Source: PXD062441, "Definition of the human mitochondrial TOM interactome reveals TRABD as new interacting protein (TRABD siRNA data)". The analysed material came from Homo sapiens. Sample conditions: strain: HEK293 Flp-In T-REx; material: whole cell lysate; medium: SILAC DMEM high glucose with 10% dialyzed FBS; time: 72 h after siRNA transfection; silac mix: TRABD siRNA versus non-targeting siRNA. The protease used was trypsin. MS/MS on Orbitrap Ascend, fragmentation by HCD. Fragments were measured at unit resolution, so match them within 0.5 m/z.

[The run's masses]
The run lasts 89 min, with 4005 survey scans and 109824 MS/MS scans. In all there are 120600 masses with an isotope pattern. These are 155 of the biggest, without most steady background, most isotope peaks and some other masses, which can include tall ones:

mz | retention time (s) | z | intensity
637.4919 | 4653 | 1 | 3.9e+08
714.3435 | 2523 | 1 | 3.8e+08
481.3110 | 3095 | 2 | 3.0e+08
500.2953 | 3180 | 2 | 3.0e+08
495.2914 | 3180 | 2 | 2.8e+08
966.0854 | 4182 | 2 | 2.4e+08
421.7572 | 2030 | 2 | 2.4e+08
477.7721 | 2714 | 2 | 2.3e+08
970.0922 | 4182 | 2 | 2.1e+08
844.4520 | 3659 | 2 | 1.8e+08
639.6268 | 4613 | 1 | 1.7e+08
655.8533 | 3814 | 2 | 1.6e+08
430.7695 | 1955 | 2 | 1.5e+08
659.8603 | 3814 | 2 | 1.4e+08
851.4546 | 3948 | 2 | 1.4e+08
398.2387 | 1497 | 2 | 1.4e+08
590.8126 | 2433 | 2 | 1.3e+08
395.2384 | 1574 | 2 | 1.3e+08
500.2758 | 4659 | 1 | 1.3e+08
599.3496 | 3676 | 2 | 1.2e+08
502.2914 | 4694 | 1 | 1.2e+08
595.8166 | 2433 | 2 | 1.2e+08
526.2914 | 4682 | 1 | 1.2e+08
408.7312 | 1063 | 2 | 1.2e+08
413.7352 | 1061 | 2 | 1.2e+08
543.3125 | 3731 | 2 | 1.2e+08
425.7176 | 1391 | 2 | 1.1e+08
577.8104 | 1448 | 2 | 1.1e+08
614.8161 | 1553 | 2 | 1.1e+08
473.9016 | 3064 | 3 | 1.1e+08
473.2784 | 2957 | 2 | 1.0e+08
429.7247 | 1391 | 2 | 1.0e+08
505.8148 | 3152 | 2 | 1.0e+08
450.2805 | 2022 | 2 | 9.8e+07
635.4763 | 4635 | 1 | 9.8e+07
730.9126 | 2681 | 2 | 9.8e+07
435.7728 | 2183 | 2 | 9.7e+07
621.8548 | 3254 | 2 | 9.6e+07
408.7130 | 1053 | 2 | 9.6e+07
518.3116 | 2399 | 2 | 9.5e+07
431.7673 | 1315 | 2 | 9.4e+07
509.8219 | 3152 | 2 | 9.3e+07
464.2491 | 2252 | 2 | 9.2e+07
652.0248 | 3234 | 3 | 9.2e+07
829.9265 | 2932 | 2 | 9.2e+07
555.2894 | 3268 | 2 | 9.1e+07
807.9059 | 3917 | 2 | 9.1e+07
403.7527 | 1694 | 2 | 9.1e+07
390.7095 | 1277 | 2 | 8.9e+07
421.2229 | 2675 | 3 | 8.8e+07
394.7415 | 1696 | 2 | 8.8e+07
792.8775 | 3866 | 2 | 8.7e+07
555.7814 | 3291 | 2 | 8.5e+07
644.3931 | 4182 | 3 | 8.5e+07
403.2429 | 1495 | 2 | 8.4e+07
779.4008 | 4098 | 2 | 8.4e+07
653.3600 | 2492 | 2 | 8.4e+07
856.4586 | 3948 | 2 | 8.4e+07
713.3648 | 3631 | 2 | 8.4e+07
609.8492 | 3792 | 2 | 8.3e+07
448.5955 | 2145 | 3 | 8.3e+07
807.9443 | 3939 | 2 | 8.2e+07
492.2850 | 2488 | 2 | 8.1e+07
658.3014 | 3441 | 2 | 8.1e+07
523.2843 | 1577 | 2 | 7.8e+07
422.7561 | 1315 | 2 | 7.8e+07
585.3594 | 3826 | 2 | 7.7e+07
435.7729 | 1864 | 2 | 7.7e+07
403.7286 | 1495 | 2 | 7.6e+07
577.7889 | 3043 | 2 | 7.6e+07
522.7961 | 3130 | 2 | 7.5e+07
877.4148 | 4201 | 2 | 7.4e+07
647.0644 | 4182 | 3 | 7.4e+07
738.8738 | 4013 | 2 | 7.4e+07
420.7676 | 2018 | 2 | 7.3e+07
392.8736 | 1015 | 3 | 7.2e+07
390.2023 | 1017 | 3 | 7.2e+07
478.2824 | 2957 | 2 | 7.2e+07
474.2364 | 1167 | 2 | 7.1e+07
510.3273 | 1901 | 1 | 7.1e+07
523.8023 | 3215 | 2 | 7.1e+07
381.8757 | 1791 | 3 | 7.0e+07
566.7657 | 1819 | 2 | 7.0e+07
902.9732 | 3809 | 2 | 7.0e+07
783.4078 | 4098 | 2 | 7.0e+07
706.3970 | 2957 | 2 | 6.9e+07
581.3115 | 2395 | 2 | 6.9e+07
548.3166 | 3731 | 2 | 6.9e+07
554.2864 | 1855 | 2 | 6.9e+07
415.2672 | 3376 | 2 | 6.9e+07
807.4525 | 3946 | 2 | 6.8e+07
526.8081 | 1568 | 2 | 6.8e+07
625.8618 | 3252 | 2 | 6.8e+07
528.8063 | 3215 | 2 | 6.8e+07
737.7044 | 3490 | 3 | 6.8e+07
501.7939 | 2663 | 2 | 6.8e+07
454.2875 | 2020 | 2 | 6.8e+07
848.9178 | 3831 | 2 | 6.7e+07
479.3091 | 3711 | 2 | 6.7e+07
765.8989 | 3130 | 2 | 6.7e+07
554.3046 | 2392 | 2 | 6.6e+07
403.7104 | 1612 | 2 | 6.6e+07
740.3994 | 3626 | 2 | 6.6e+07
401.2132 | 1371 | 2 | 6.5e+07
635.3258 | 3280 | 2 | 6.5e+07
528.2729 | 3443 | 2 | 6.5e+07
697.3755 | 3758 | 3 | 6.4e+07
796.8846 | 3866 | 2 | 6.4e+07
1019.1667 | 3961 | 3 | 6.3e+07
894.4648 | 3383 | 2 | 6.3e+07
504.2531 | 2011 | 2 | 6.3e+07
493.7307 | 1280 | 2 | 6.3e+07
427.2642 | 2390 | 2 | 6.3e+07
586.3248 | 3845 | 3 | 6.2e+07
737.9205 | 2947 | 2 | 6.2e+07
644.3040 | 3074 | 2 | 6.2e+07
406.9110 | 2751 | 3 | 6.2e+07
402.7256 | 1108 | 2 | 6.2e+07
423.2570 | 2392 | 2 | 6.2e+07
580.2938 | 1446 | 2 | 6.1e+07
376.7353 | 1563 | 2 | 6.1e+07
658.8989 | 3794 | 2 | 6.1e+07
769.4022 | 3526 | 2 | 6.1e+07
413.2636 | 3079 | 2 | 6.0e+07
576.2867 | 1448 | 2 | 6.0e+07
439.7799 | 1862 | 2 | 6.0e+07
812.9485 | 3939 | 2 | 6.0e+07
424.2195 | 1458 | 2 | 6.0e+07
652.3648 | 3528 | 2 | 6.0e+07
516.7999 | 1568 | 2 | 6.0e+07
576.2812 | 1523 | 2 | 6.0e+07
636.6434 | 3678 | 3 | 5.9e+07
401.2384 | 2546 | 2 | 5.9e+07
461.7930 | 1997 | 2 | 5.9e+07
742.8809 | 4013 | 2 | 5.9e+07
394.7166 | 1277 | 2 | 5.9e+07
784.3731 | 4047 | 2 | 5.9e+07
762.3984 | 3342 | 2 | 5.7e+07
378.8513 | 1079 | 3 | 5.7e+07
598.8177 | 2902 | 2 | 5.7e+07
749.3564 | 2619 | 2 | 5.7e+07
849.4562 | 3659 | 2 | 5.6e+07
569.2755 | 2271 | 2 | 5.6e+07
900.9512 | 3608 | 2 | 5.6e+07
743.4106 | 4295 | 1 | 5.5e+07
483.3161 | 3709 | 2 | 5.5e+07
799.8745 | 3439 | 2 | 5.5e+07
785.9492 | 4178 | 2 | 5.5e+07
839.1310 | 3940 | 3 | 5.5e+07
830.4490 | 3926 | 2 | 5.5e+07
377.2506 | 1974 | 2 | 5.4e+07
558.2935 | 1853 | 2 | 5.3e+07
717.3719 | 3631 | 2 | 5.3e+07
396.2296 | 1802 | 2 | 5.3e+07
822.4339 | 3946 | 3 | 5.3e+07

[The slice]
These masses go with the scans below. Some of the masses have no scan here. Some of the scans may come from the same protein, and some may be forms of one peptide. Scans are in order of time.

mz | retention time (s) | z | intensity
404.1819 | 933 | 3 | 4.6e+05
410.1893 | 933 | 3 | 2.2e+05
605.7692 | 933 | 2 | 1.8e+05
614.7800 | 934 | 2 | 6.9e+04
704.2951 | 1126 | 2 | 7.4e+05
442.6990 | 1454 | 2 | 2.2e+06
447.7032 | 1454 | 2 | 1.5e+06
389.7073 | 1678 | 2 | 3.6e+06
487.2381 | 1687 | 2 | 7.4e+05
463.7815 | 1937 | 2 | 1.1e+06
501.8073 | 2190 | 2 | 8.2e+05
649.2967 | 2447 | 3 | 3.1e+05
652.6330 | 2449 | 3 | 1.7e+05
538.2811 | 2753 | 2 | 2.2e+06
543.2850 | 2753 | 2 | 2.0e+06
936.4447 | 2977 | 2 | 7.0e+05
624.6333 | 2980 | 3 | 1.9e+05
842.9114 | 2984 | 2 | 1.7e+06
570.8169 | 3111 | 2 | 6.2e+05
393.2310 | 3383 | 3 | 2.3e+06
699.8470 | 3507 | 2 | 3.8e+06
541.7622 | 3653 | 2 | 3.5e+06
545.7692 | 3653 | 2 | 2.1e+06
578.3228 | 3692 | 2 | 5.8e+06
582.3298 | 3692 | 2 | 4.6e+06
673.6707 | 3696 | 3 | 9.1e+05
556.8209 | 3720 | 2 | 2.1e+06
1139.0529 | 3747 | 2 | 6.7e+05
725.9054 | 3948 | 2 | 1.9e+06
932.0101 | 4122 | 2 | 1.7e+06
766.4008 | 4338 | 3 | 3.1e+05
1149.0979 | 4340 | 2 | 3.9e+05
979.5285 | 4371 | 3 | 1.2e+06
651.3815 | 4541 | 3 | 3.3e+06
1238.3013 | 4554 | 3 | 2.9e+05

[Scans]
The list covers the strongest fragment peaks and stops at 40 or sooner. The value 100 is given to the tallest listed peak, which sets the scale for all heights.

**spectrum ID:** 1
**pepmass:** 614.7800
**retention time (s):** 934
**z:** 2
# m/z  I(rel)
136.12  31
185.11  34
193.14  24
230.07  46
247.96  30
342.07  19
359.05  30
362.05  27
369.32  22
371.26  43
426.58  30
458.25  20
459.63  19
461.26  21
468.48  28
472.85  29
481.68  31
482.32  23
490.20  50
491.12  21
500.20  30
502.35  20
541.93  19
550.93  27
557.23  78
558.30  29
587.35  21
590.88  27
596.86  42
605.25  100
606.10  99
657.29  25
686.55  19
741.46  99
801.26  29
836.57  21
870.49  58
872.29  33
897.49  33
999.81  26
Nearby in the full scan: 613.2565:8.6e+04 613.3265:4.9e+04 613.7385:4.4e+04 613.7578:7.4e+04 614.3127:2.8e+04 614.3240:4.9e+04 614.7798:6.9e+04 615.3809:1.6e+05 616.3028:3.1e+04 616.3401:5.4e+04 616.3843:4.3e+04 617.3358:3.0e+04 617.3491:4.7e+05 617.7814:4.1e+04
Labelled peaks:
185.11  y1 +R[+10.0083]
490.20  y4 +SAF
605.25  y5 +D
741.46  y6 +K[+8.0142]
371.26  y6^2
870.49  y7 +E
500.20  y8^2 +E
557.23  y9^2 +N
230.07  b2 +DN
359.05  b3 +E
897.49  b8
587.35  y5-H2O
342.07  b3-NH3
491.12  y4 M+1
Peptide call: DNEEK[+8.0142]DSAFR[+10.0083] 0.99
Source protein: Transportin-1 (TNPO1, Q92973) (or a close relative)

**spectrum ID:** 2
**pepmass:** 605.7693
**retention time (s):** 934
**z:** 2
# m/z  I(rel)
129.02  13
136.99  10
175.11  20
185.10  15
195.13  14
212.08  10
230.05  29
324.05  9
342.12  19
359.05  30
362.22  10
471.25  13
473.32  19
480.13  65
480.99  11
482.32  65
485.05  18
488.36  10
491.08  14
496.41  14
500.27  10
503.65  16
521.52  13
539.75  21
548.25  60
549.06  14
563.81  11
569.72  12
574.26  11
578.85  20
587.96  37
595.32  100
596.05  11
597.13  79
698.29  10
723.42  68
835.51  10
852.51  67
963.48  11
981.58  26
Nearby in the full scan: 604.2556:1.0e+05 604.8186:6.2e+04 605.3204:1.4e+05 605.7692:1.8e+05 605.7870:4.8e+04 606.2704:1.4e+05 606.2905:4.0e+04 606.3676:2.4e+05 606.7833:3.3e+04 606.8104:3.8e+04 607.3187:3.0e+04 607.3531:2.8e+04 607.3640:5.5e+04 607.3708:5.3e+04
Compared with scan 1, this peptide measures about 18.02 Da lighter. Recurring here: that scan's b2 and b3. Moved by the same mass, divided by the ion's charge: that scan's y6 to 723.42, y6^2 to 362.22, y7 to 852.51, y9^2 to 548.25.
Labelled peaks:
175.11  y1 +R
480.13  y4 +SAF
595.32  y5 +D
723.42  y6 +K
362.22  y6^2
852.51  y7 +E
981.58  y8 +E
548.25  y9^2 +N
230.05  b2 +DN
359.05  b3 +E
488.36  b4 +E
835.51  y7-NH3
963.48  y8-H2O
482.32  y8-H2O^2
212.08  b2-H2O
342.12  b3-NH3
471.25  b4-NH3
597.13  precursor-H2O^2
480.99  y4 M+1
Peptide call: DNEEKDSAFR 0.99
Source protein: Transportin-1 (TNPO1, Q92973) (or a close relative)

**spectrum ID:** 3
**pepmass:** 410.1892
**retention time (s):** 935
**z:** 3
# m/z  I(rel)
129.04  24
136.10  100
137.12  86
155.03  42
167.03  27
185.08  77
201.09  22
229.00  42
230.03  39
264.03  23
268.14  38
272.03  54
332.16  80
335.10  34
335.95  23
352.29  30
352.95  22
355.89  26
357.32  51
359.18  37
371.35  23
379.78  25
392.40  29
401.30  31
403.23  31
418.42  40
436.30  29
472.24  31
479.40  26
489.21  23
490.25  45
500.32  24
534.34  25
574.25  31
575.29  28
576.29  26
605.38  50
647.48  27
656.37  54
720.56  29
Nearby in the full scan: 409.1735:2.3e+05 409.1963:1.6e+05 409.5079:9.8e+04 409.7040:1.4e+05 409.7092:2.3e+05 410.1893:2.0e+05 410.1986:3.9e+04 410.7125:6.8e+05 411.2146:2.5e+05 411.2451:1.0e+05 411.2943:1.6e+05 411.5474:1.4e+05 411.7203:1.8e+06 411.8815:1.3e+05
The same neutral mass as scan 1, in a different charge state and at about the same time. Recurring here: scan 1's b3, y1, y4, y5, y6^2 and y8^2.
Labelled peaks:
185.08  y1 +R[+10.0083]
332.16  y2 +F
403.23  y3 +A
490.25  y4 +S
605.38  y5 +D
371.35  y6^2 +K[+8.0142]
500.32  y8^2 +EE
359.18  b3 +DNE
167.03  y1-H2O or y2^2
Peptide call: DNEEK[+8.0142]DSAFR[+10.0083] 0.99
Source protein: Transportin-1 (TNPO1, Q92973) (or a close relative)

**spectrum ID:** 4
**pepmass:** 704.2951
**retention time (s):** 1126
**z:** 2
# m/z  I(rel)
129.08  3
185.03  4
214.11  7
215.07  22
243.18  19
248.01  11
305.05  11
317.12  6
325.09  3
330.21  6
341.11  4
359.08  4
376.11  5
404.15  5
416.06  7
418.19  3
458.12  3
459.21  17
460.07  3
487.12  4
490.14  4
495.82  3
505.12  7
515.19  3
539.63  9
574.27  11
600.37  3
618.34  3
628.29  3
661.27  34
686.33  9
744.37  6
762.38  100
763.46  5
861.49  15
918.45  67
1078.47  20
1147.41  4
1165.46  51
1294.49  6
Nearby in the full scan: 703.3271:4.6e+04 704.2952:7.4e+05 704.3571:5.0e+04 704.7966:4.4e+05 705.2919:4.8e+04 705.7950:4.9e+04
Labelled peaks:
185.03  y1 +R[+10.0083]
459.21  y3 +NC[+57.0215]
574.27  y4 +D
661.27  y5 +S
762.38  y6 +T
861.49  y7 +V
918.45  y8 +G
1078.47  y9 +C[+57.0215]
539.63  y9^2
1165.46  y10 +S
1294.49  y11 +E
243.18  b2 +LE
330.21  b3 +S
490.14  b4 +C[+57.0215]
744.37  y6-H2O
1147.41  y10-H2O
628.29  b6-H2O
215.07  a2
618.34  a6
460.07  y3 M+1
763.46  y6 M+1
Peptide call: LESC[+57.0215]GVTSDNC[+57.0215]R[+10.0083] 0.99
Source protein: Ribonuclease inhibitor (RNH1, P13489)

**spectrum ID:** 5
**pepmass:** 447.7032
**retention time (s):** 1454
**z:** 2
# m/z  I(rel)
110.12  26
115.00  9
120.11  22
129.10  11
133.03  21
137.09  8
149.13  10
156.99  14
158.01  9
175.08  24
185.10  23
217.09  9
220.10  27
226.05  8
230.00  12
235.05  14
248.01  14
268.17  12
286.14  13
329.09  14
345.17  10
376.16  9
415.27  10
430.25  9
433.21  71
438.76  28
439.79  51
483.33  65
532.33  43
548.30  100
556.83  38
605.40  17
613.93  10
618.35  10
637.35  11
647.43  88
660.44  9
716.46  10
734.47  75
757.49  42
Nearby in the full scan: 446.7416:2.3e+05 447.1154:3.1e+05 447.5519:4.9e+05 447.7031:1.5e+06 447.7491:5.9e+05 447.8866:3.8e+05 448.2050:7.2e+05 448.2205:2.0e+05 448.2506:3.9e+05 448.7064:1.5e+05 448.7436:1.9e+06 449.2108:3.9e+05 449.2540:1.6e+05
Labelled peaks:
185.10  y1 +R[+10.0083]
286.14  y2 +T
433.21  y3 +F
548.30  y4 +D
647.43  y5 +V
734.47  y6 +S
248.01  b2 +C[+57.0215]S
268.17  y2-H2O
230.00  b2-H2O
329.09  b3-H2O
133.03  a1
220.10  a2
438.76  precursor-H2O^2
120.11  imm F
Peptide call: C[+57.0215]SVDFTR[+10.0083] 0.99
Source protein: Leukotriene A-4 hydrolase (LTA4H, P09960)

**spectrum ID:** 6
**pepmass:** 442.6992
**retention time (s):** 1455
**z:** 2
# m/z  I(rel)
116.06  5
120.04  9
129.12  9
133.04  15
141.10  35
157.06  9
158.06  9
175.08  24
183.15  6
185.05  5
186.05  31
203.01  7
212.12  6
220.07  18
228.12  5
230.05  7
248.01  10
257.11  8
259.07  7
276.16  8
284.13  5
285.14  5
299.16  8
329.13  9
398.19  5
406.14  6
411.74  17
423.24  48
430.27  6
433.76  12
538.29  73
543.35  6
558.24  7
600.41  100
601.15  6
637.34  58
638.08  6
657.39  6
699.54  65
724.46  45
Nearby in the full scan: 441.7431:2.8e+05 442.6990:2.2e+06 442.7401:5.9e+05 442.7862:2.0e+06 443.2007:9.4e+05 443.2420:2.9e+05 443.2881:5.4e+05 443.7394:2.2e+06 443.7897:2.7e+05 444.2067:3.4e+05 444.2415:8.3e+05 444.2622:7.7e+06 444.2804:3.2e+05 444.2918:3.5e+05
Relative to scan 5, the neutral mass is about 10.01 Da lighter. The peaks in common include that scan's b2. Moved by the same mass: scan 5's y1 to 175.08, y2 to 276.16, y3 to 423.24, y4 to 538.29, y5 to 637.34.
Labelled peaks:
175.08  y1 +R
276.16  y2 +T
423.24  y3 +F
538.29  y4 +D
637.34  y5 +V
724.46  y6 +S
248.01  b2 +C[+57.0215]S
157.06  y1-H2O
259.07  y2-NH3
406.14  y3-NH3
230.05  b2-H2O
329.13  b3-H2O
133.04  a1
220.07  a2
433.76  precursor-H2O^2
120.04  imm F
Peptide call: C[+57.0215]SVDFTR 0.99
Source protein: Leukotriene A-4 hydrolase (LTA4H, P09960)

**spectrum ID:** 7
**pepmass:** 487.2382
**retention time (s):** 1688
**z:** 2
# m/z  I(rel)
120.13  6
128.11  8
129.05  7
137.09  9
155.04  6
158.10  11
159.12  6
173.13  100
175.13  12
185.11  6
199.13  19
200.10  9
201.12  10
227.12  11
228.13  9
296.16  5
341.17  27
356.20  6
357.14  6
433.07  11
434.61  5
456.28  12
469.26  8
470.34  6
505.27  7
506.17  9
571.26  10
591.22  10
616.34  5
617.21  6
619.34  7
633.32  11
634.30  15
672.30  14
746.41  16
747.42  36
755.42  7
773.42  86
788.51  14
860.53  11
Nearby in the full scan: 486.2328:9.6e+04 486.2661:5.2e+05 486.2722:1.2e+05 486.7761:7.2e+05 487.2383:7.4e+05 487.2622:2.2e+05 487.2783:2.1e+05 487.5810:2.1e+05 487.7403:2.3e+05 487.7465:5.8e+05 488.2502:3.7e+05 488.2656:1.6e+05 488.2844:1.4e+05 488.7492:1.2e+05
Labelled peaks:
155.04  y1 +K[+8.0142]
341.17  y2 +W
456.28  y3 +D
571.26  y4 +D
672.30  y5 +T
773.42  y6 +T
201.12  b2 +SI
633.32  b6
137.09  y1-H2O
755.42  y6-H2O
173.13  a2
159.12  imm W
Peptide call: SITTDDWK[+8.0142] 0.99
Source protein: Leukotriene A-4 hydrolase (LTA4H, P09960)

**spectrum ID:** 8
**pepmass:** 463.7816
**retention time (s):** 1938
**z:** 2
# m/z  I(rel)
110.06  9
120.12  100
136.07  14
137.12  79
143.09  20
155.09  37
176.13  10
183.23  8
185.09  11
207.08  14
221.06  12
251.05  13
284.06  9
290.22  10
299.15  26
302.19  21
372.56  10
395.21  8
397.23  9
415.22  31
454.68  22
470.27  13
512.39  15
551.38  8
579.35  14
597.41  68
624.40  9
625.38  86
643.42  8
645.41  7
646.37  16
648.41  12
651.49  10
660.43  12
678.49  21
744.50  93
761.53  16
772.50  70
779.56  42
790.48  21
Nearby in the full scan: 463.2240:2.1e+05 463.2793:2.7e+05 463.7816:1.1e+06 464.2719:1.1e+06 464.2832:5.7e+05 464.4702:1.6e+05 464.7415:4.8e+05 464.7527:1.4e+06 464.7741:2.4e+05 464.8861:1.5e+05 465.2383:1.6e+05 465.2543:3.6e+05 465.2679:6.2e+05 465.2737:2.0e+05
Labelled peaks:
155.09  y1 +K[+8.0142]
302.19  y2 +F
512.39  y4 +PL
678.49  y5 +R[+10.0083]
779.56  y6 +T
625.38  b5
772.50  b6 +F
137.12  y1-H2O
660.43  y5-H2O
761.53  y6-H2O
397.23  b3-H2O
221.06  a2
415.22  b3 or y3
454.68  precursor-H2O^2
Peptide call: FTR[+10.0083]PLFK[+8.0142] 0.99
Source protein: Leukotriene A-4 hydrolase (LTA4H, P09960)

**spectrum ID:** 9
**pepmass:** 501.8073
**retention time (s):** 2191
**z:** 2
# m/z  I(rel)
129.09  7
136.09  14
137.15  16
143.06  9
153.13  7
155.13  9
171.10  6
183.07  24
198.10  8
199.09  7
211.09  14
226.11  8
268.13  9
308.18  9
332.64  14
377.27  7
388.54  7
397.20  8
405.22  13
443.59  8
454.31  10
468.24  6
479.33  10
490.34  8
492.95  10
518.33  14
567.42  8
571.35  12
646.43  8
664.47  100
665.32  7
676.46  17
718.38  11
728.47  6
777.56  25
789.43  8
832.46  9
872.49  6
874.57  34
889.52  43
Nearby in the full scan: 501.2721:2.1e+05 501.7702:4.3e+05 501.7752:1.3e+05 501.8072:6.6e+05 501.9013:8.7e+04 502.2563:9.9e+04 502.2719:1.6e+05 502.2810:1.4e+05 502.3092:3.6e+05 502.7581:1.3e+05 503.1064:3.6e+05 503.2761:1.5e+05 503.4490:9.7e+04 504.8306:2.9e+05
Labelled peaks:
397.20  y3 +HIK
454.31  y4 +G
567.42  y5 +L
664.47  y6 +P
777.56  y7 +L
874.57  y8 +P
129.09  b1 +[+57.0215]-A
226.11  b2 +P
646.43  y6-H2O
198.10  a2
492.95  precursor-H2O^2
665.32  y6 M+1
Peptide call: [+57.0215]-APLPLGHIK 0.85
Source protein: Leukotriene A-4 hydrolase (LTA4H, P09960)

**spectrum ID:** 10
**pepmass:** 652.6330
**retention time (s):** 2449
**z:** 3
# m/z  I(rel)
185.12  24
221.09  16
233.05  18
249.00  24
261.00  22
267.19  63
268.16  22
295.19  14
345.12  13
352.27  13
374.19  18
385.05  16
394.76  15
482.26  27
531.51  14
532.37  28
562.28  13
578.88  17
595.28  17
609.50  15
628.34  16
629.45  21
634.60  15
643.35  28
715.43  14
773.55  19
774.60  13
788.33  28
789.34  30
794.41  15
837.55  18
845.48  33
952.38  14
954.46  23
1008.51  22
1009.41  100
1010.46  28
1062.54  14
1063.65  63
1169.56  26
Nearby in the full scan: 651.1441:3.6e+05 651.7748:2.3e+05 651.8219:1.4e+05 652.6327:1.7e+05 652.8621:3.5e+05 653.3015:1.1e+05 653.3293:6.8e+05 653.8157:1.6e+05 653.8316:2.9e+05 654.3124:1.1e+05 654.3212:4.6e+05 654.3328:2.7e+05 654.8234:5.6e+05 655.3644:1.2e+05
Labelled peaks:
185.12  y1 +R[+10.0083]
345.12  y2 +C[+57.0215]
482.26  y3 +H
595.28  y4 +I
794.41  y6 +QA
954.46  y7 +C[+57.0215]
1169.56  y9 +SQ
715.43  y11^2 +LF
845.48  y13^2 +PY
267.19  b2 +EH
Peptide call: EHPYLFSQC[+57.0215]QAIHC[+57.0215]R[+10.0083] 0.99
Source protein: Leukotriene A-4 hydrolase (LTA4H, P09960)

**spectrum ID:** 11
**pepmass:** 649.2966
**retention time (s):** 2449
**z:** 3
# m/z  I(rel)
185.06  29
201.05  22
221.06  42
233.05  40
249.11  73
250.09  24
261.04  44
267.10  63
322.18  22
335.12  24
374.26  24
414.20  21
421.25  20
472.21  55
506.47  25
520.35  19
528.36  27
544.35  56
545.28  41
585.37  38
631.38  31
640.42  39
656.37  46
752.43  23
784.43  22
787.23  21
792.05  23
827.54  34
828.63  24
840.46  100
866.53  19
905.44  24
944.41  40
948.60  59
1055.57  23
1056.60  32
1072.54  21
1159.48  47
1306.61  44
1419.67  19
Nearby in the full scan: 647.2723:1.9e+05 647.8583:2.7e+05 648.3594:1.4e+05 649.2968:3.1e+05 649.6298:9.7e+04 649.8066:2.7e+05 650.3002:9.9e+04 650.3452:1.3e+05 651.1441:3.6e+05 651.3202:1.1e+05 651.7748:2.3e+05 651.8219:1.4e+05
Relative to scan 10, this peptide measures about 10.01 Da lighter. Shared peaks include that scan's b2. Shifted by that mass: scan 10's y2 to 335.12, y3 to 472.21, y4 to 585.37, y6 to 784.43, y7 to 944.41.
Labelled peaks:
335.12  y2 +C[+57.0215]R
472.21  y3 +H
585.37  y4 +I
656.37  y5 +A
784.43  y6 +Q
944.41  y7 +C[+57.0215]
1072.54  y8 +Q
1159.48  y9 +S
1306.61  y10 +F
1419.67  y11 +L
792.05  y12^2 +Y
840.46  y13^2 +P
267.10  b2 +EH
640.42  b5 +PYL
787.23  b6 +F
249.11  b2-H2O
528.36  y12^3 or y8-NH3^2
Peptide call: EHPYLFSQC[+57.0215]QAIHC[+57.0215]R 0.99
Source protein: Leukotriene A-4 hydrolase (LTA4H, P09960)

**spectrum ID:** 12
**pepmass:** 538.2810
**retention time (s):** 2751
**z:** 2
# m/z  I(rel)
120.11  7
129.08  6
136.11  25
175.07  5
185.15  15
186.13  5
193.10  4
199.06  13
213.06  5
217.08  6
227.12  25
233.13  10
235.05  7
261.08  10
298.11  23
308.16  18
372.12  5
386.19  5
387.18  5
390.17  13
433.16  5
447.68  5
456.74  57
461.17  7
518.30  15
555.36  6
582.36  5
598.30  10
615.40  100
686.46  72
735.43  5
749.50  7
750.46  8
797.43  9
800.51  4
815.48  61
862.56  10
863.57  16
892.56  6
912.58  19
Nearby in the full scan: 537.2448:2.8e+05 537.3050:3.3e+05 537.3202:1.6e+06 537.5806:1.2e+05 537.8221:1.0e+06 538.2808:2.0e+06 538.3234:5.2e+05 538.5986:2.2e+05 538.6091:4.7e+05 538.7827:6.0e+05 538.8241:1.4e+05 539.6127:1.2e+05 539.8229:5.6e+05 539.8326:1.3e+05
Labelled peaks:
175.07  y1 +R
518.30  y4 +PFV
615.40  y5 +P
308.16  y5^2
686.46  y6 +A
815.48  y7 +E
912.58  y8 +P
456.74  y8^2
261.08  b2 +YP
390.17  b3 +E
461.17  b4 +A
598.30  y5-NH3
797.43  y7-H2O
372.12  b3-H2O
233.13  a2
433.16  a4
120.11  imm F
Peptide call: YPEAPPFVR 0.99
Source protein: Ubiquitin-conjugating enzyme E2 variant 1 (UBE2V1, Q13404)

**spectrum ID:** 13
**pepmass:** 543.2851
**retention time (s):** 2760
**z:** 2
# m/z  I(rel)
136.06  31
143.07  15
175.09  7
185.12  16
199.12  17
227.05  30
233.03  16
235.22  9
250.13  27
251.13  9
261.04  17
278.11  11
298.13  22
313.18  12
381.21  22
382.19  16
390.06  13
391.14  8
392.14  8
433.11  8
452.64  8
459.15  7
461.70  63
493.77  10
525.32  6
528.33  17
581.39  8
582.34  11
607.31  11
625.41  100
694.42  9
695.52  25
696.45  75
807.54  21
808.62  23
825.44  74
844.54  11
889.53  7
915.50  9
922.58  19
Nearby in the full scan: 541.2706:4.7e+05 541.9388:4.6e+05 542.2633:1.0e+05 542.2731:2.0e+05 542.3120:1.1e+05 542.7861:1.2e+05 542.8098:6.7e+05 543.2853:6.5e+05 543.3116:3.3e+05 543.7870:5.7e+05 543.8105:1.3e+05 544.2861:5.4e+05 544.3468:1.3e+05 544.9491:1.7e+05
Compared with scan 12, this peptide measures about 10.01 Da heavier. Recurring here: that scan's b2 and b3. Shifted by that mass, divided by the ion's charge: scan 12's y1 to 185.12, y4 to 528.33, y5 to 625.41, y5^2 to 313.18, y6 to 696.45.
Labelled peaks:
185.12  y1 +R[+10.0083]
528.33  y4 +PFV
625.41  y5 +P
313.18  y5^2
696.45  y6 +A
825.44  y7 +E
922.58  y8 +P
461.70  y8^2
261.04  b2 +YP
390.06  b3 +E
452.64  y8-H2O^2
233.03  a2
Peptide call: YPEAPPFVR[+10.0083] 0.99
Source protein: Ubiquitin-conjugating enzyme E2 variant 1 (UBE2V1, Q13404)

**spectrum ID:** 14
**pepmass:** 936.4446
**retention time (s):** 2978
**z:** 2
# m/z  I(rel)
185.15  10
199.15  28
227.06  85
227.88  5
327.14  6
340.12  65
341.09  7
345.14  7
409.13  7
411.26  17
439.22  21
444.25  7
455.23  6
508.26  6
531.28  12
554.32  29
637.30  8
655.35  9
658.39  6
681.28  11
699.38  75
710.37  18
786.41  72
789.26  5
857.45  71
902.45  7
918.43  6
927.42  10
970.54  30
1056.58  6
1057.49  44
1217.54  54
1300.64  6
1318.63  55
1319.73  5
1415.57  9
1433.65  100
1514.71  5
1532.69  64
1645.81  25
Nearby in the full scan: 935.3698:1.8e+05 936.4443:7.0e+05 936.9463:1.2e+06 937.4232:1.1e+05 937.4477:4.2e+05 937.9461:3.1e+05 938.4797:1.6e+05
Labelled peaks:
185.15  y1 +R[+10.0083]
345.14  y2 +C[+57.0215]
444.25  y3 +V
531.28  y4 +S
699.38  y6 +PA
786.41  y7 +S
857.45  y8 +A
970.54  y9 +L
1057.49  y10 +S
1217.54  y11 +C[+57.0215]
1318.63  y12 +T
1433.65  y13 +D
1532.69  y14 +V
1645.81  y15 +I
227.06  b2 +PE
340.12  b3 +I
439.22  b4 +V
554.32  b5 +D
655.35  b6 +T
902.45  b8 +C[+57.0215]S
327.14  y2-H2O
681.28  y6-H2O
1300.64  y12-H2O
1415.57  y13-H2O
1514.71  y14-H2O
637.30  b6-H2O
199.15  a2
411.26  a4
927.42  precursor-H2O^2
1319.73  y12 M+1
Peptide call: PEIVDTC[+57.0215]SLASPASVC[+57.0215]R[+10.0083] 0.99
Source protein: Leukotriene A-4 hydrolase (LTA4H, P09960)

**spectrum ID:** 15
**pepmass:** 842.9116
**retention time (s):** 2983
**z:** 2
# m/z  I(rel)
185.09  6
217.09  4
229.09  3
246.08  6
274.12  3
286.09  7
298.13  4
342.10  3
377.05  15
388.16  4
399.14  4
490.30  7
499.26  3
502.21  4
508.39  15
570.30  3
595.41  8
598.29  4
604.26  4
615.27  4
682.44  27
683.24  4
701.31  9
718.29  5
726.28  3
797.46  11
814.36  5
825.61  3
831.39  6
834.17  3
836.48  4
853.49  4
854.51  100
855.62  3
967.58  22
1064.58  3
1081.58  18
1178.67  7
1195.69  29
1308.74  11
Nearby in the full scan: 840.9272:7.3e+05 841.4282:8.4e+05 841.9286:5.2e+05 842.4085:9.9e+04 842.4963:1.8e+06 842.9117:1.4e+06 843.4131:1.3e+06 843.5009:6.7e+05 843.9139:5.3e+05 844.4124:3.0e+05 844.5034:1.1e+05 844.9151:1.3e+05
Labelled peaks:
185.09  y1 +R[+10.0083]
298.13  y2 +I
508.39  y4 +PL
595.41  y5 +S
682.44  y6 +S
797.46  y7 +D
854.51  y8 +G
967.58  y9 +I
1081.58  y10 +N
1195.69  y11 +N
598.29  y11^2
1308.74  y12 +L
217.09  b2 +SE
377.05  b3 +C[+57.0215]
604.26  b5 +LN
718.29  b6 +N
831.39  b7 +I
836.48  y8-H2O
1064.58  y10-NH3
1178.67  y11-NH3
701.31  b6-NH3
814.36  b7-NH3
834.17  precursor-H2O^2
855.62  y8 M+1
Peptide call: SEC[+57.0215]LNNIGDSSPLIR[+10.0083] 0.99
Source protein: Transportin-1 (TNPO1, Q92973)

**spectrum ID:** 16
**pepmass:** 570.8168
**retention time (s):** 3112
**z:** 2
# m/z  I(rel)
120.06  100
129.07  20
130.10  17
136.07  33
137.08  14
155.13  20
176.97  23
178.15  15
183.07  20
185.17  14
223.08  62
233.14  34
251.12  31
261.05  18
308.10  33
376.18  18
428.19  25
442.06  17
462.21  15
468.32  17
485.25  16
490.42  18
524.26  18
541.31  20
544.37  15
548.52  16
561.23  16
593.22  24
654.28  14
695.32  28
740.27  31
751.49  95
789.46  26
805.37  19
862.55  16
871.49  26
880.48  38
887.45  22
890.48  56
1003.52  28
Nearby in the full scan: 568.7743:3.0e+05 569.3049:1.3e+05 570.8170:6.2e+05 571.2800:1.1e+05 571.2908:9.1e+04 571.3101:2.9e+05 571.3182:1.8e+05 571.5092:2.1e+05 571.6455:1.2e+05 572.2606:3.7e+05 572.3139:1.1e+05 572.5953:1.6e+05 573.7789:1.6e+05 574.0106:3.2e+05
Labelled peaks:
155.13  y1 +K[+8.0142]
890.48  y7
1003.52  y8 +I
251.12  b2 +HI
593.22  b5 +IDN
740.27  b6 +F
887.45  b7 +F
233.14  b2-H2O
223.08  a2
120.06  imm F
Peptide call: HIIDNFFVK[+8.0142] 0.99
Source protein: Transcription intermediary factor 1-alpha (TRIM24, O15164)

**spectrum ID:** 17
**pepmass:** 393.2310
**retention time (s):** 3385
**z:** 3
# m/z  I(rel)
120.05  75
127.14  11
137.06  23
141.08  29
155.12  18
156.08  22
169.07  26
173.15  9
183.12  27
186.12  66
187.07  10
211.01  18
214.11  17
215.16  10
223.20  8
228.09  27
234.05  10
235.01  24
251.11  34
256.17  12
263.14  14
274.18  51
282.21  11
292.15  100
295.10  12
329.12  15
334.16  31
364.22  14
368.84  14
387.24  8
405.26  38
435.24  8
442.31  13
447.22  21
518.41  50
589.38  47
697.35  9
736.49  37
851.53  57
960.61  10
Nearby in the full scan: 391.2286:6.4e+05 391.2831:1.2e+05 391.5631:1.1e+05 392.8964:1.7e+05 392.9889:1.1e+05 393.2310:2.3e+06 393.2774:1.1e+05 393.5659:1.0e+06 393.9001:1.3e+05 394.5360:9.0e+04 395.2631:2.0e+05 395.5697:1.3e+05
Labelled peaks:
155.12  y1 +K[+8.0142]
292.15  y2 +H
405.26  y3 +I
518.41  y4 +L
589.38  y5 +A
736.49  y6 +F
368.84  y6^2
851.53  y7 +D
228.09  b2 +LN
442.31  b4 +VD
137.06  y1-H2O
274.18  y2-H2O
211.01  b2-NH3
295.10  b5^2 or y5^2
120.05  imm F
Peptide call: LNVDFALIHK[+8.0142] 0.99
Source protein: Ribose-phosphate pyrophosphokinase 1 (PRPS1, P60891) (or a close relative)

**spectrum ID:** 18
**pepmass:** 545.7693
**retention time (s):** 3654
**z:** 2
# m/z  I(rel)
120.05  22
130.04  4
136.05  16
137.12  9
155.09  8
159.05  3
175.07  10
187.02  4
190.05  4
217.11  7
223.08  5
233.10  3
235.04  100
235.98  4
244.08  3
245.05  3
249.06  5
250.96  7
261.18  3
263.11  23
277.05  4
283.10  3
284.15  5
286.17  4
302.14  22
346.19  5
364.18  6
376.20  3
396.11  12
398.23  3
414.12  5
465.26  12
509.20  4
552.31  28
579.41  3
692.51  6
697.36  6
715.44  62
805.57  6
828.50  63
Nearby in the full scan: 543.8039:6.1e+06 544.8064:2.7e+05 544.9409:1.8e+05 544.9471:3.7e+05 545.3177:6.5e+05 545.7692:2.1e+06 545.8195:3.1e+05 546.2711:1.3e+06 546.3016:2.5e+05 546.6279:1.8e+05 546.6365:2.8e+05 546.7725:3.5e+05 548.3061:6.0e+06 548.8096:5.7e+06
Labelled peaks:
155.09  y1 +K[+8.0142]
302.14  y2 +F
465.26  y3 +Y
552.31  y4 +S
715.44  y5 +Y
828.50  y6 +L
263.11  b2 +DF
376.20  b3 +L
284.15  y2-H2O
697.36  y5-H2O
245.05  b2-H2O
235.04  a2
120.05  imm F
136.05  imm Y
Peptide call: DFLYSYFK[+8.0142] 0.99
Source protein: Leukotriene A-4 hydrolase (LTA4H, P09960)

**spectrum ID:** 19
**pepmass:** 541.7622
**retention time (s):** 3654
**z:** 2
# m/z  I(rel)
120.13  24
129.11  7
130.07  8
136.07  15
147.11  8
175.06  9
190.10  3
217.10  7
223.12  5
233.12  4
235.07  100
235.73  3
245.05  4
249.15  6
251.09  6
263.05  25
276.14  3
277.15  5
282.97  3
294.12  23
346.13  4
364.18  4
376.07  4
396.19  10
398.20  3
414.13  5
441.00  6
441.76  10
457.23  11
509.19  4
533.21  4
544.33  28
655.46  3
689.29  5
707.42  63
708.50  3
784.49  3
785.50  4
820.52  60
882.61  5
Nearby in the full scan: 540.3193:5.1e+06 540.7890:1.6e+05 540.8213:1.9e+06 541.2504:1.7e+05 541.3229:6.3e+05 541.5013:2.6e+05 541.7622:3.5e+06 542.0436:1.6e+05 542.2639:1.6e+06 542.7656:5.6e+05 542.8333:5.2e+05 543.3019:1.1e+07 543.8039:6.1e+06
Relative to scan 18, this peptide measures about 8.01 Da lighter. The peaks in common include that scan's b2 and b3. Shifted by that mass: that scan's y1 to 147.11, y2 to 294.12, y3 to 457.23, y4 to 544.33, y5 to 707.42.
Labelled peaks:
147.11  y1 +K
294.12  y2 +F
457.23  y3 +Y
544.33  y4 +S
707.42  y5 +Y
820.52  y6 +L
263.05  b2 +DF
376.07  b3 +L
129.11  y1-H2O
130.07  y1-NH3
276.14  y2-H2O
277.15  y2-NH3
689.29  y5-H2O
245.05  b2-H2O
235.07  a2
120.13  imm F
136.07  imm Y
708.50  y5 M+1
Peptide call: DFLYSYFK 0.99
Source protein: Leukotriene A-4 hydrolase (LTA4H, P09960)

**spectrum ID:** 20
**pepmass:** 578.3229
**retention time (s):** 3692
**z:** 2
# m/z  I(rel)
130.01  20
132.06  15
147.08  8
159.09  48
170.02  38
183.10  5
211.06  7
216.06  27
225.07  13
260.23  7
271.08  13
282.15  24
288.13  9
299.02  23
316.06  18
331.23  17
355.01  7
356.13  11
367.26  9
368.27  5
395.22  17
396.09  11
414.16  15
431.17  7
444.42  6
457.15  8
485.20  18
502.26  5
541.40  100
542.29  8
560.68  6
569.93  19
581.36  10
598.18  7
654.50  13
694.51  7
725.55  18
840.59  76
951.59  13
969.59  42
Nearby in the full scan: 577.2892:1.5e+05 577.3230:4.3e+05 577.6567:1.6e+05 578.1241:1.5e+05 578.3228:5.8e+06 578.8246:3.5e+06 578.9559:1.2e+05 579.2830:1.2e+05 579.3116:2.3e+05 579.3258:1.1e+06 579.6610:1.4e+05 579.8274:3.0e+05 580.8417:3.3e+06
Labelled peaks:
147.08  y1 +K
260.23  y2 +L
331.23  y3 +A
444.42  y4 +L
541.40  y5 +P
654.50  y6 +I
725.55  y7 +A
840.59  y8 +D
969.59  y9 +E
316.06  b2 +WE
431.17  b3 +D
502.26  b4 +A
951.59  y9-H2O
414.16  b3-NH3
288.13  a2
485.20  b4-NH3 or y9^2
542.29  y5 M+1
Peptide call: WEDAIPLALK 0.99
Source protein: Leukotriene A-4 hydrolase (LTA4H, P09960)

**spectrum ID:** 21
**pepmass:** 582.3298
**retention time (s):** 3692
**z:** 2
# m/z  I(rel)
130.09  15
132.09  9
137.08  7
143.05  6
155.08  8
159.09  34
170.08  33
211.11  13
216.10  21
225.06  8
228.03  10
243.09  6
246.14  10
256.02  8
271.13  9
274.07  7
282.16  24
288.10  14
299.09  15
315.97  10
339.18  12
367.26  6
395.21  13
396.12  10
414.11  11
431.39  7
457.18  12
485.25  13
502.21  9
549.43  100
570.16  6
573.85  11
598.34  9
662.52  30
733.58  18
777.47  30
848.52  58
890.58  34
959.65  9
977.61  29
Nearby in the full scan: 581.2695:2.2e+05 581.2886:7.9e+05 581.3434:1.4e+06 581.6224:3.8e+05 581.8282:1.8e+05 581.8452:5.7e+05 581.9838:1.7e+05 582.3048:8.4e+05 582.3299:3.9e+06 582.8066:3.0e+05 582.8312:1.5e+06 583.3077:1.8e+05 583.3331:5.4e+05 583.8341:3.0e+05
Compared with scan 20, the neutral mass is about 8.01 Da heavier. Shared peaks include scan 20's b4. Shifted by that mass: scan 20's y1 to 155.08, y3 to 339.18, y5 to 549.43, y6 to 662.52, y7 to 733.58.
Labelled peaks:
155.08  y1 +K[+8.0142]
339.18  y3 +AL
549.43  y5 +PL
662.52  y6 +I
733.58  y7 +A
367.26  y7^2
848.52  y8 +D
977.61  y9 +E
502.21  b4
137.08  y1-H2O
959.65  y9-H2O
299.09  b2-NH3
485.25  b4-NH3
288.10  a2
Peptide call: WEDAIPLALK[+8.0142] 0.99
Source protein: Leukotriene A-4 hydrolase (LTA4H, P09960)

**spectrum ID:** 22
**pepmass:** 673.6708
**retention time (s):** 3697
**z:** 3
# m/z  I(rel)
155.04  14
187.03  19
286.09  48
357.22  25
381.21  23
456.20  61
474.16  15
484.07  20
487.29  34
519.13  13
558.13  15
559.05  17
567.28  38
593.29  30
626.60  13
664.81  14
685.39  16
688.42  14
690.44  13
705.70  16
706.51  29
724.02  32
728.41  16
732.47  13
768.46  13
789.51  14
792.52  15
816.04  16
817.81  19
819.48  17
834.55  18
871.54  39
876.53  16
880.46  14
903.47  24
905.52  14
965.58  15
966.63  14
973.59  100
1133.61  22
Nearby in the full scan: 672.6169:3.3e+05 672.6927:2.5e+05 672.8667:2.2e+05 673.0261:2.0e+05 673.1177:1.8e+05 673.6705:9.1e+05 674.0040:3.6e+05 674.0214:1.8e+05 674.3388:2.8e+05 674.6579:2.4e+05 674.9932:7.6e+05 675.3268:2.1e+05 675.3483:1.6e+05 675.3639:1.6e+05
Labelled peaks:
456.20  y4
593.29  y5 +H
706.51  y6 +L
819.48  y7 +L
876.53  y8 +G
973.59  y9 +P
487.29  y9^2
1133.61  y10 +C[+57.0215]
567.28  y10^2
724.02  y13^2 +AEL
789.51  y14^2 +M
817.81  y15^2 +G
286.09  b3 +LGD
357.22  a4
688.42  y12^2 or y6-H2O
Peptide call: LGDVGMAELC[+57.0215]PGLLHPSSR[+10.0083] 0.99
Source protein: Ribonuclease inhibitor (RNH1, P13489)

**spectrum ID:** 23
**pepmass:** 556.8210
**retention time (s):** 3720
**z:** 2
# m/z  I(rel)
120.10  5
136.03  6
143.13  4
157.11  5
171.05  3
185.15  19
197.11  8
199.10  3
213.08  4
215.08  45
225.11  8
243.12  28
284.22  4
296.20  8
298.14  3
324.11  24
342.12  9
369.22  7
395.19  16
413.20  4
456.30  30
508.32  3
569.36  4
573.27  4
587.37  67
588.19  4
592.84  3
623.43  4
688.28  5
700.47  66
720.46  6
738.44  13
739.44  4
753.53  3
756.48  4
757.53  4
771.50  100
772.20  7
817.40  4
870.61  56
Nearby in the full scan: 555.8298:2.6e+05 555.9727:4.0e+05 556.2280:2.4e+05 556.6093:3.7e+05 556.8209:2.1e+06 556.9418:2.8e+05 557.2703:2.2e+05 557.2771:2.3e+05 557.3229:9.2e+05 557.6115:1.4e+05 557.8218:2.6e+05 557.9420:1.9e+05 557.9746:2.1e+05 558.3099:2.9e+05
Labelled peaks:
185.15  y1 +R[+10.0083]
298.14  y2 +I
369.22  y3 +A
456.30  y4 +S
587.37  y5 +M
700.47  y6 +L
771.50  y7 +A
870.61  y8 +V
243.12  b2 +EL
342.12  b3 +V
413.20  b4 +A
569.36  y5-H2O
753.53  y7-H2O
225.11  b2-H2O
324.11  b3-H2O
395.19  b4-H2O
508.32  b5-H2O
215.08  a2
588.19  y5 M+1
Peptide call: ELVALMSAIR[+10.0083] 0.99
Source protein: Leukotriene A-4 hydrolase (LTA4H, P09960)

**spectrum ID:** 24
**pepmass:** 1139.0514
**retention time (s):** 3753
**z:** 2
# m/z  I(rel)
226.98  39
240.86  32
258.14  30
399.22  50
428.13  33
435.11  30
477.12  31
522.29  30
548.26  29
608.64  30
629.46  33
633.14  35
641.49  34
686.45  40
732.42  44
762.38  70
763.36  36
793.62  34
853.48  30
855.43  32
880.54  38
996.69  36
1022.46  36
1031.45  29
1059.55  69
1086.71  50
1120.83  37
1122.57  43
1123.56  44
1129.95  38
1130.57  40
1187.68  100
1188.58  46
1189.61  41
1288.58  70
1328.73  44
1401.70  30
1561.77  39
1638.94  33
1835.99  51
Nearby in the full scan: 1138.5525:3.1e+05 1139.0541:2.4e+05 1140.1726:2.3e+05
Labelled peaks:
399.22  y3 +TLR[+10.0083]
686.45  y6 +LSS
1059.55  y10
1130.57  y11 +A
1187.68  y12 +G
1288.58  y13 +T
1401.70  y14 +L
1561.77  y15 +C[+57.0215]
1835.99  y17 +NC[+57.0215]
1129.95  precursor-H2O^2
1188.58  y12 M+1
Peptide call: LSLQNC[+57.0215]C[+57.0215]LTGAGC[+57.0215]GVLSSTLR[+10.0083] 0.90
Source protein: Ribonuclease inhibitor (RNH1, P13489)

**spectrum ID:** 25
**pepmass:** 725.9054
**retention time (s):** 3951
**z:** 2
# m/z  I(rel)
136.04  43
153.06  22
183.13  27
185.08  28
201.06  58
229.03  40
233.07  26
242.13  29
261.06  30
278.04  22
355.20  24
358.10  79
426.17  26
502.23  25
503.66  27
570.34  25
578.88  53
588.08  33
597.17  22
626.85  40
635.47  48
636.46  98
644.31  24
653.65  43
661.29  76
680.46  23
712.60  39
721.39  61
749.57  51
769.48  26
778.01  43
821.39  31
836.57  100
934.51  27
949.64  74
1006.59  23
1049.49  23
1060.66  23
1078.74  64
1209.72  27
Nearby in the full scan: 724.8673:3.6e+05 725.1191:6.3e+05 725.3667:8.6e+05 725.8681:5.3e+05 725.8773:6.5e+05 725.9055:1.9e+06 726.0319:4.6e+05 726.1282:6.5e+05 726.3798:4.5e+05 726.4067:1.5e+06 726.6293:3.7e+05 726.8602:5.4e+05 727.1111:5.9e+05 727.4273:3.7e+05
Labelled peaks:
426.17  y4
636.46  y6 +PI
749.57  y7 +L
836.57  y8 +S
949.64  y9 +I
1078.74  y10 +E
502.23  b5
1060.66  y10-H2O
242.13  b3 or y2
355.20  b4-H2O or y3
1209.72  y11 or b12
Peptide call: GSPMEISLPIALSK[+8.0142] 0.99
Source protein: Leukotriene A-4 hydrolase (LTA4H, P09960)

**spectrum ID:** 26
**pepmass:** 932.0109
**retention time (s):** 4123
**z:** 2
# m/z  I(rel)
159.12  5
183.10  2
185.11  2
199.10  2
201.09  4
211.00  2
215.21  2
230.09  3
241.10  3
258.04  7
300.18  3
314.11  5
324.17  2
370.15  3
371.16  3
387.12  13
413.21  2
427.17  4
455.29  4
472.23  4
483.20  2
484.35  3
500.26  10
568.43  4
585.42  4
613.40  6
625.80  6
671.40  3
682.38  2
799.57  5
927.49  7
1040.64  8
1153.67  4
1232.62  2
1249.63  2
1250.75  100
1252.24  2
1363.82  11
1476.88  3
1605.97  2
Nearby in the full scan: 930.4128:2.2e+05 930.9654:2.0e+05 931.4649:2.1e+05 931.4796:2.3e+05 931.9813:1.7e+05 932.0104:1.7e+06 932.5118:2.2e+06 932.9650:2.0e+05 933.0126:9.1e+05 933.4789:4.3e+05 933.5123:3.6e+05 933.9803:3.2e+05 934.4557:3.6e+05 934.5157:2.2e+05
Labelled peaks:
185.11  y1 +R[+10.0083]
671.40  y5
799.57  y6 +Q
927.49  y7 +Q
1040.64  y8 +L
1153.67  y9 +L
1250.75  y10 +P
625.80  y10^2
1363.82  y11 +L
1476.88  y12 +L
1605.97  y13 +E
258.04  b2 +WA
387.12  b3 +E
500.26  b4 +L
613.40  b5 +L
1232.62  y10-H2O
241.10  b2-NH3
370.15  b3-NH3
230.09  a2
472.23  a4
585.42  a5
Peptide call: WAELLPLLQQC[+57.0215]QVVR[+10.0083] 0.99
Source protein: Ribonuclease inhibitor (RNH1, P13489)

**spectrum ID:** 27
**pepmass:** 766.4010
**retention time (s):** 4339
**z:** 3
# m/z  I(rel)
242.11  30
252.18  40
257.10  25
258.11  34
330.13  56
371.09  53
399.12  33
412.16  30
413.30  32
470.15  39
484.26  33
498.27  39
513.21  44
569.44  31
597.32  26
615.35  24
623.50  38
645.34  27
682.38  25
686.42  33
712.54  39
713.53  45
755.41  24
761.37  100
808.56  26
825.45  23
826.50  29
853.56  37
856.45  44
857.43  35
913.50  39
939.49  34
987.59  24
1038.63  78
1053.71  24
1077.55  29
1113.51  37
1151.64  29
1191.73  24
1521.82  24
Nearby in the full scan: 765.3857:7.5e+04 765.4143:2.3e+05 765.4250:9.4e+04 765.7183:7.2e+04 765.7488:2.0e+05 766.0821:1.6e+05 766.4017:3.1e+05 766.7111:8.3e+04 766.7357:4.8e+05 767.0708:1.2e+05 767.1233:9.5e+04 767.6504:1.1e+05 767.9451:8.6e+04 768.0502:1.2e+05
Labelled peaks:
242.11  y4^2
569.44  y5 +S
682.38  y6 +I
853.56  y8 +NG
1038.63  y10 +GQ
1151.64  y11 +L
1521.82  y14 +PC[+57.0215]I
761.37  y14^2
330.13  b3 +DDV
808.56  b15^2
Peptide call: DDVFLSVPC[+57.0215]ILGQNGISDLVK[+8.0142] 0.90
Source protein: L-lactate dehydrogenase A chain (LDHA, P00338)

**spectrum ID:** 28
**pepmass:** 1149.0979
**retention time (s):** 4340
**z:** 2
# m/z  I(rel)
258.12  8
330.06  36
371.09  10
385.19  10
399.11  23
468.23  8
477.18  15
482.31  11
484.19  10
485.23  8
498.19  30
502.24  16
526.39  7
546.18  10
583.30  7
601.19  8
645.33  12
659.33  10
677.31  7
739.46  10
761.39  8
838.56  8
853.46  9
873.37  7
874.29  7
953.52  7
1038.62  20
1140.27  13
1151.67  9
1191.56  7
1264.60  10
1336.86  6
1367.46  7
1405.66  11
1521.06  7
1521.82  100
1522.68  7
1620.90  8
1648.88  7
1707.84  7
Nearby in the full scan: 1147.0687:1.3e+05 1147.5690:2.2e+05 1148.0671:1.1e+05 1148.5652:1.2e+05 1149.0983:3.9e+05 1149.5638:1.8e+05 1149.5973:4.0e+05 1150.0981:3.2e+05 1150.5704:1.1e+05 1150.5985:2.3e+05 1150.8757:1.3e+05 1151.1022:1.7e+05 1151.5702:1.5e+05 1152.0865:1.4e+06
The same neutral mass as scan 27, in a different charge state and at about the same time. Shared peaks include that scan's b3, y8, y10, y11, y14 and y14^2.
Labelled peaks:
482.31  y4
739.46  y7 +GIS
853.46  y8 +N
1038.62  y10 +GQ
1151.67  y11 +L
1264.60  y12 +I
1521.82  y14 +PC[+57.0215]
761.39  y14^2
1620.90  y15 +V
1707.84  y16 +S
330.06  b3 +DDV
477.18  b4 +F
677.31  b6 +LS
873.37  b8 +VP
659.33  b6-H2O
1140.27  precursor-H2O^2
1522.68  y14 M+1
Peptide call: DDVFLSVPC[+57.0215]ILGQNGISDLVK[+8.0142] 0.99
Source protein: L-lactate dehydrogenase A chain (LDHA, P00338)

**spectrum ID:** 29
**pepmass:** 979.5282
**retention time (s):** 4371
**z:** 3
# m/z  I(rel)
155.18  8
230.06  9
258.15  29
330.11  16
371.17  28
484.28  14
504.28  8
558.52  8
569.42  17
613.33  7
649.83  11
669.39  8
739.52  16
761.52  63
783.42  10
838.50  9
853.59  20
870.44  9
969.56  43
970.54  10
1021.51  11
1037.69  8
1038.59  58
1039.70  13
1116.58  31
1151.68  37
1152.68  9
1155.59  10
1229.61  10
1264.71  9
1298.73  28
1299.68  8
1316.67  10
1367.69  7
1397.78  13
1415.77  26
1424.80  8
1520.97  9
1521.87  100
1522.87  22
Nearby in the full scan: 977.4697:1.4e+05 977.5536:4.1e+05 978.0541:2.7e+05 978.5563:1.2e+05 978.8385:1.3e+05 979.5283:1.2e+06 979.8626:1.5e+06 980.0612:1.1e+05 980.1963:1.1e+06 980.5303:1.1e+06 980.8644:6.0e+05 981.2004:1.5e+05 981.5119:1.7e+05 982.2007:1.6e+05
Against scan 28, this peptide measures about 639.38 Da heavier. The peaks in common include scan 28's y7, y8, y10, y11, y12, y14 and y14^2. Shifted by that mass: that scan's b3 to 969.56 (b9 here), b4 to 1116.58 (b10 here), b6 to 1316.67 (b12 here).
Labelled peaks:
155.18  y1 +K[+8.0142]
569.42  y5
739.52  y7 +GI
853.59  y8 +N
1038.59  y10 +GQ
1151.68  y11 +L
1264.71  y12 +I
1424.80  y13 +C[+57.0215]
1521.87  y14 +P
761.52  y14^2
504.28  b5
870.44  b8 +K[+8.0142]DD
969.56  b9 +V
1116.58  b10 +F
1229.61  b11 +L
1316.67  b12 +S
1415.77  b13 +V
1021.51  y10-NH3
1298.73  b12-H2O
1397.78  b13-H2O
970.54  b9 M+1
1039.70  y10 M+1
1152.68  y11 M+1
1522.87  y14 M+1
Peptide call: GLYGIK[+8.0142]DDVFLSVPC[+57.0215]ILGQNGISDLVK[+8.0142] 0.99
Source protein: L-lactate dehydrogenase A chain (LDHA, P00338)

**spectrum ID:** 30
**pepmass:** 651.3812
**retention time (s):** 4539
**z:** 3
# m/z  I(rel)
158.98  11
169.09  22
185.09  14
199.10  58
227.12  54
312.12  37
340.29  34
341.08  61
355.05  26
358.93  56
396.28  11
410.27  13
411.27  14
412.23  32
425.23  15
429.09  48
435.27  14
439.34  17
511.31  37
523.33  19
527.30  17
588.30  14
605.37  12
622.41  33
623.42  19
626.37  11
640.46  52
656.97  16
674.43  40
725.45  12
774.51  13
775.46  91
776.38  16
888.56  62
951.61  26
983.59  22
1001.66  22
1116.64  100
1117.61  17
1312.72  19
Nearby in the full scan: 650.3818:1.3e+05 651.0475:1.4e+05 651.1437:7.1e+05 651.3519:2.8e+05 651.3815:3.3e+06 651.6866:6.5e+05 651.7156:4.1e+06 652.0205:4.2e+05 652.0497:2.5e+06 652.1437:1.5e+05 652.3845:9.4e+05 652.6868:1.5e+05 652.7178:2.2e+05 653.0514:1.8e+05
Labelled peaks:
341.08  y2 +WK[+8.0142]
412.23  y3 +A
511.31  y4 +V
674.43  y5 +Y
775.46  y6 +T
888.56  y7 +L
1001.66  y8 +I
1116.64  y9 +D
1312.72  y11 +PV
656.97  y11^2
227.12  b2 +LL
340.29  b3 +I
439.34  b4 +V
640.46  b6 +SN
951.61  b9 +PVD
983.59  y8-H2O
622.41  b6-H2O
199.10  a2
411.27  a4
158.98  imm W
776.38  y6 M+1
1117.61  y9 M+1
Peptide call: LLIVSNPVDILTYVAWK[+8.0142] 0.90 or LIIVSNPVDILTYVAWK[+8.0142] 0.05
Source protein: L-lactate dehydrogenase A chain (LDHA, P00338) (or a close relative)

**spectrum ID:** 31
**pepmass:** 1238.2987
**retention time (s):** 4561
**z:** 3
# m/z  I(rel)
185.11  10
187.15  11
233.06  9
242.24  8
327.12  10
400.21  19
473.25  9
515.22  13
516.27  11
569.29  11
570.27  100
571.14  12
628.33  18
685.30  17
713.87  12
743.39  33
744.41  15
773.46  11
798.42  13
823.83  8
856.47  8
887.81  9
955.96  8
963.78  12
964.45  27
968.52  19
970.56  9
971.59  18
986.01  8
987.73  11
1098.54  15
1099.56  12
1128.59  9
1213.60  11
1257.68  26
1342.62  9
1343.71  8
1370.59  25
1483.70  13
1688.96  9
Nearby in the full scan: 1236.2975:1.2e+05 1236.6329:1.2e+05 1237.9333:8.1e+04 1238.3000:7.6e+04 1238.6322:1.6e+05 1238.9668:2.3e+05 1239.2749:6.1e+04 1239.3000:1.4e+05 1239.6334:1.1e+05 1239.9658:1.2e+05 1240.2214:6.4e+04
Labelled peaks:
185.11  y1 +R[+10.0083]
473.25  y3 +QC[+57.0215]
570.27  y4 +P
685.30  y5 +D
798.42  y6 +L
968.52  y8 +GL
1257.68  y10 +C[+57.0215]E
1370.59  y11 +L
1483.70  y12 +L
1688.96  b15
327.12  y2-H2O
986.01  b19-H2O^2
187.15  a2
1128.59  b10-H2O or y30-H2O^3
571.14  y4 M+1
Peptide call: TLPTLQELHLSDNLLGDAGLQLLC[+57.0215]EGLLDPQC[+57.0215]R[+10.0083] 0.90
Source protein: Ribonuclease inhibitor (RNH1, P13489)

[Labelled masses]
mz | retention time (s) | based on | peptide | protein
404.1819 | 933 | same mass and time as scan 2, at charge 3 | DNEEKDSAFR | TNPO1 (or a close relative)
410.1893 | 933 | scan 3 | DNEEK[+8.0142]DSAFR[+10.0083] | TNPO1 (or a close relative)
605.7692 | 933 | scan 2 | DNEEKDSAFR | TNPO1 (or a close relative)
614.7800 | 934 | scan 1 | DNEEK[+8.0142]DSAFR[+10.0083] | TNPO1 (or a close relative)
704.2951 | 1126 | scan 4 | LESC[+57.0215]GVTSDNC[+57.0215]R[+10.0083] | RNH1
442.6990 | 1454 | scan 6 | C[+57.0215]SVDFTR | LTA4H
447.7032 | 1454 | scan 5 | C[+57.0215]SVDFTR[+10.0083] | LTA4H
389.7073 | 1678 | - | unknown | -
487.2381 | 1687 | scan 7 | SITTDDWK[+8.0142] | LTA4H
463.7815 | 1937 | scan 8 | FTR[+10.0083]PLFK[+8.0142] | LTA4H
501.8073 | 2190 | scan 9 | [+57.0215]-APLPLGHIK | LTA4H
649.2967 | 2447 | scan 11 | EHPYLFSQC[+57.0215]QAIHC[+57.0215]R | LTA4H
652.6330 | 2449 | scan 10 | EHPYLFSQC[+57.0215]QAIHC[+57.0215]R[+10.0083] | LTA4H
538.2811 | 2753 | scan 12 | YPEAPPFVR | UBE2V1
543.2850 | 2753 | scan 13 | YPEAPPFVR[+10.0083] | UBE2V1
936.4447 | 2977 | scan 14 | PEIVDTC[+57.0215]SLASPASVC[+57.0215]R[+10.0083] | LTA4H
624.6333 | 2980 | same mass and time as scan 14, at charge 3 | PEIVDTC[+57.0215]SLASPASVC[+57.0215]R[+10.0083] | LTA4H
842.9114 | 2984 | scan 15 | SEC[+57.0215]LNNIGDSSPLIR[+10.0083] | TNPO1
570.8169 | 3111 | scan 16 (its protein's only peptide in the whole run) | HIIDNFFVK[+8.0142] | TRIM24 (rests on one peptide)
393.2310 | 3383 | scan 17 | LNVDFALIHK[+8.0142] | PRPS1 (or a close relative)
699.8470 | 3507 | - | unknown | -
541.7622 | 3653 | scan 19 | DFLYSYFK | LTA4H
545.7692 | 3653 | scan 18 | DFLYSYFK[+8.0142] | LTA4H
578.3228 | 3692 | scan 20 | WEDAIPLALK | LTA4H
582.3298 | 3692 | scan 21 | WEDAIPLALK[+8.0142] | LTA4H
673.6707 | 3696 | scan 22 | LGDVGMAELC[+57.0215]PGLLHPSSR[+10.0083] | RNH1
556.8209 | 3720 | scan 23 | ELVALMSAIR[+10.0083] | LTA4H
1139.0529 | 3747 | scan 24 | LSLQNC[+57.0215]C[+57.0215]LTGAGC[+57.0215]GVLSSTLR[+10.0083] | RNH1
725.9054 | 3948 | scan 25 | GSPMEISLPIALSK[+8.0142] | LTA4H
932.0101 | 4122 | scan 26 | WAELLPLLQQC[+57.0215]QVVR[+10.0083] | RNH1
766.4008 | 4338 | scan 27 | DDVFLSVPC[+57.0215]ILGQNGISDLVK[+8.0142] | LDHA
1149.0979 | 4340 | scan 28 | DDVFLSVPC[+57.0215]ILGQNGISDLVK[+8.0142] | LDHA
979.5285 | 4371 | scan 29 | GLYGIK[+8.0142]DDVFLSVPC[+57.0215]ILGQNGISDLVK[+8.0142] | LDHA
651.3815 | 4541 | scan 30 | LLIVSNPVDILTYVAWK[+8.0142] | LDHA (or a close relative)
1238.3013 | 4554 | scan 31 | TLPTLQELHLSDNLLGDAGLQLLC[+57.0215]EGLLDPQC[+57.0215]R[+10.0083] | RNH1

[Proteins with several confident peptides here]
- Scans 1, 2, 3 and 15: 2 peptides of Transportin-1 (TNPO1, Q92973). These scans cover residues 101-115 and 814-823 of its 898 residues. 1 of the peptides could also come from a close relative.
- Scans 4, 22, 24, 26 and 31: 5 peptides of Ribonuclease inhibitor (RNH1, P13489). These scans cover residues 20-34, 90-143, 206-217 and 239-257 of its 461 residues.
- Scans 5, 6, 7, 8, 9, 10, 11, 14, 18, 19, 20, 21, 23 and 25: 10 peptides of Leukotriene A-4 hydrolase (LTA4H, P09960). These scans cover residues 2-18, 26-32, 84-97, 128-142, 166-175, 419-434, 511-519, 548-557 and 567-573 of its 611 residues.
- Scans 27, 28, 29 and 30: 3 peptides of L-lactate dehydrogenase A chain (LDHA, P00338). These scans cover residues 133-149 and 279-305 of its 332 residues. 1 of the peptides could also come from a close relative.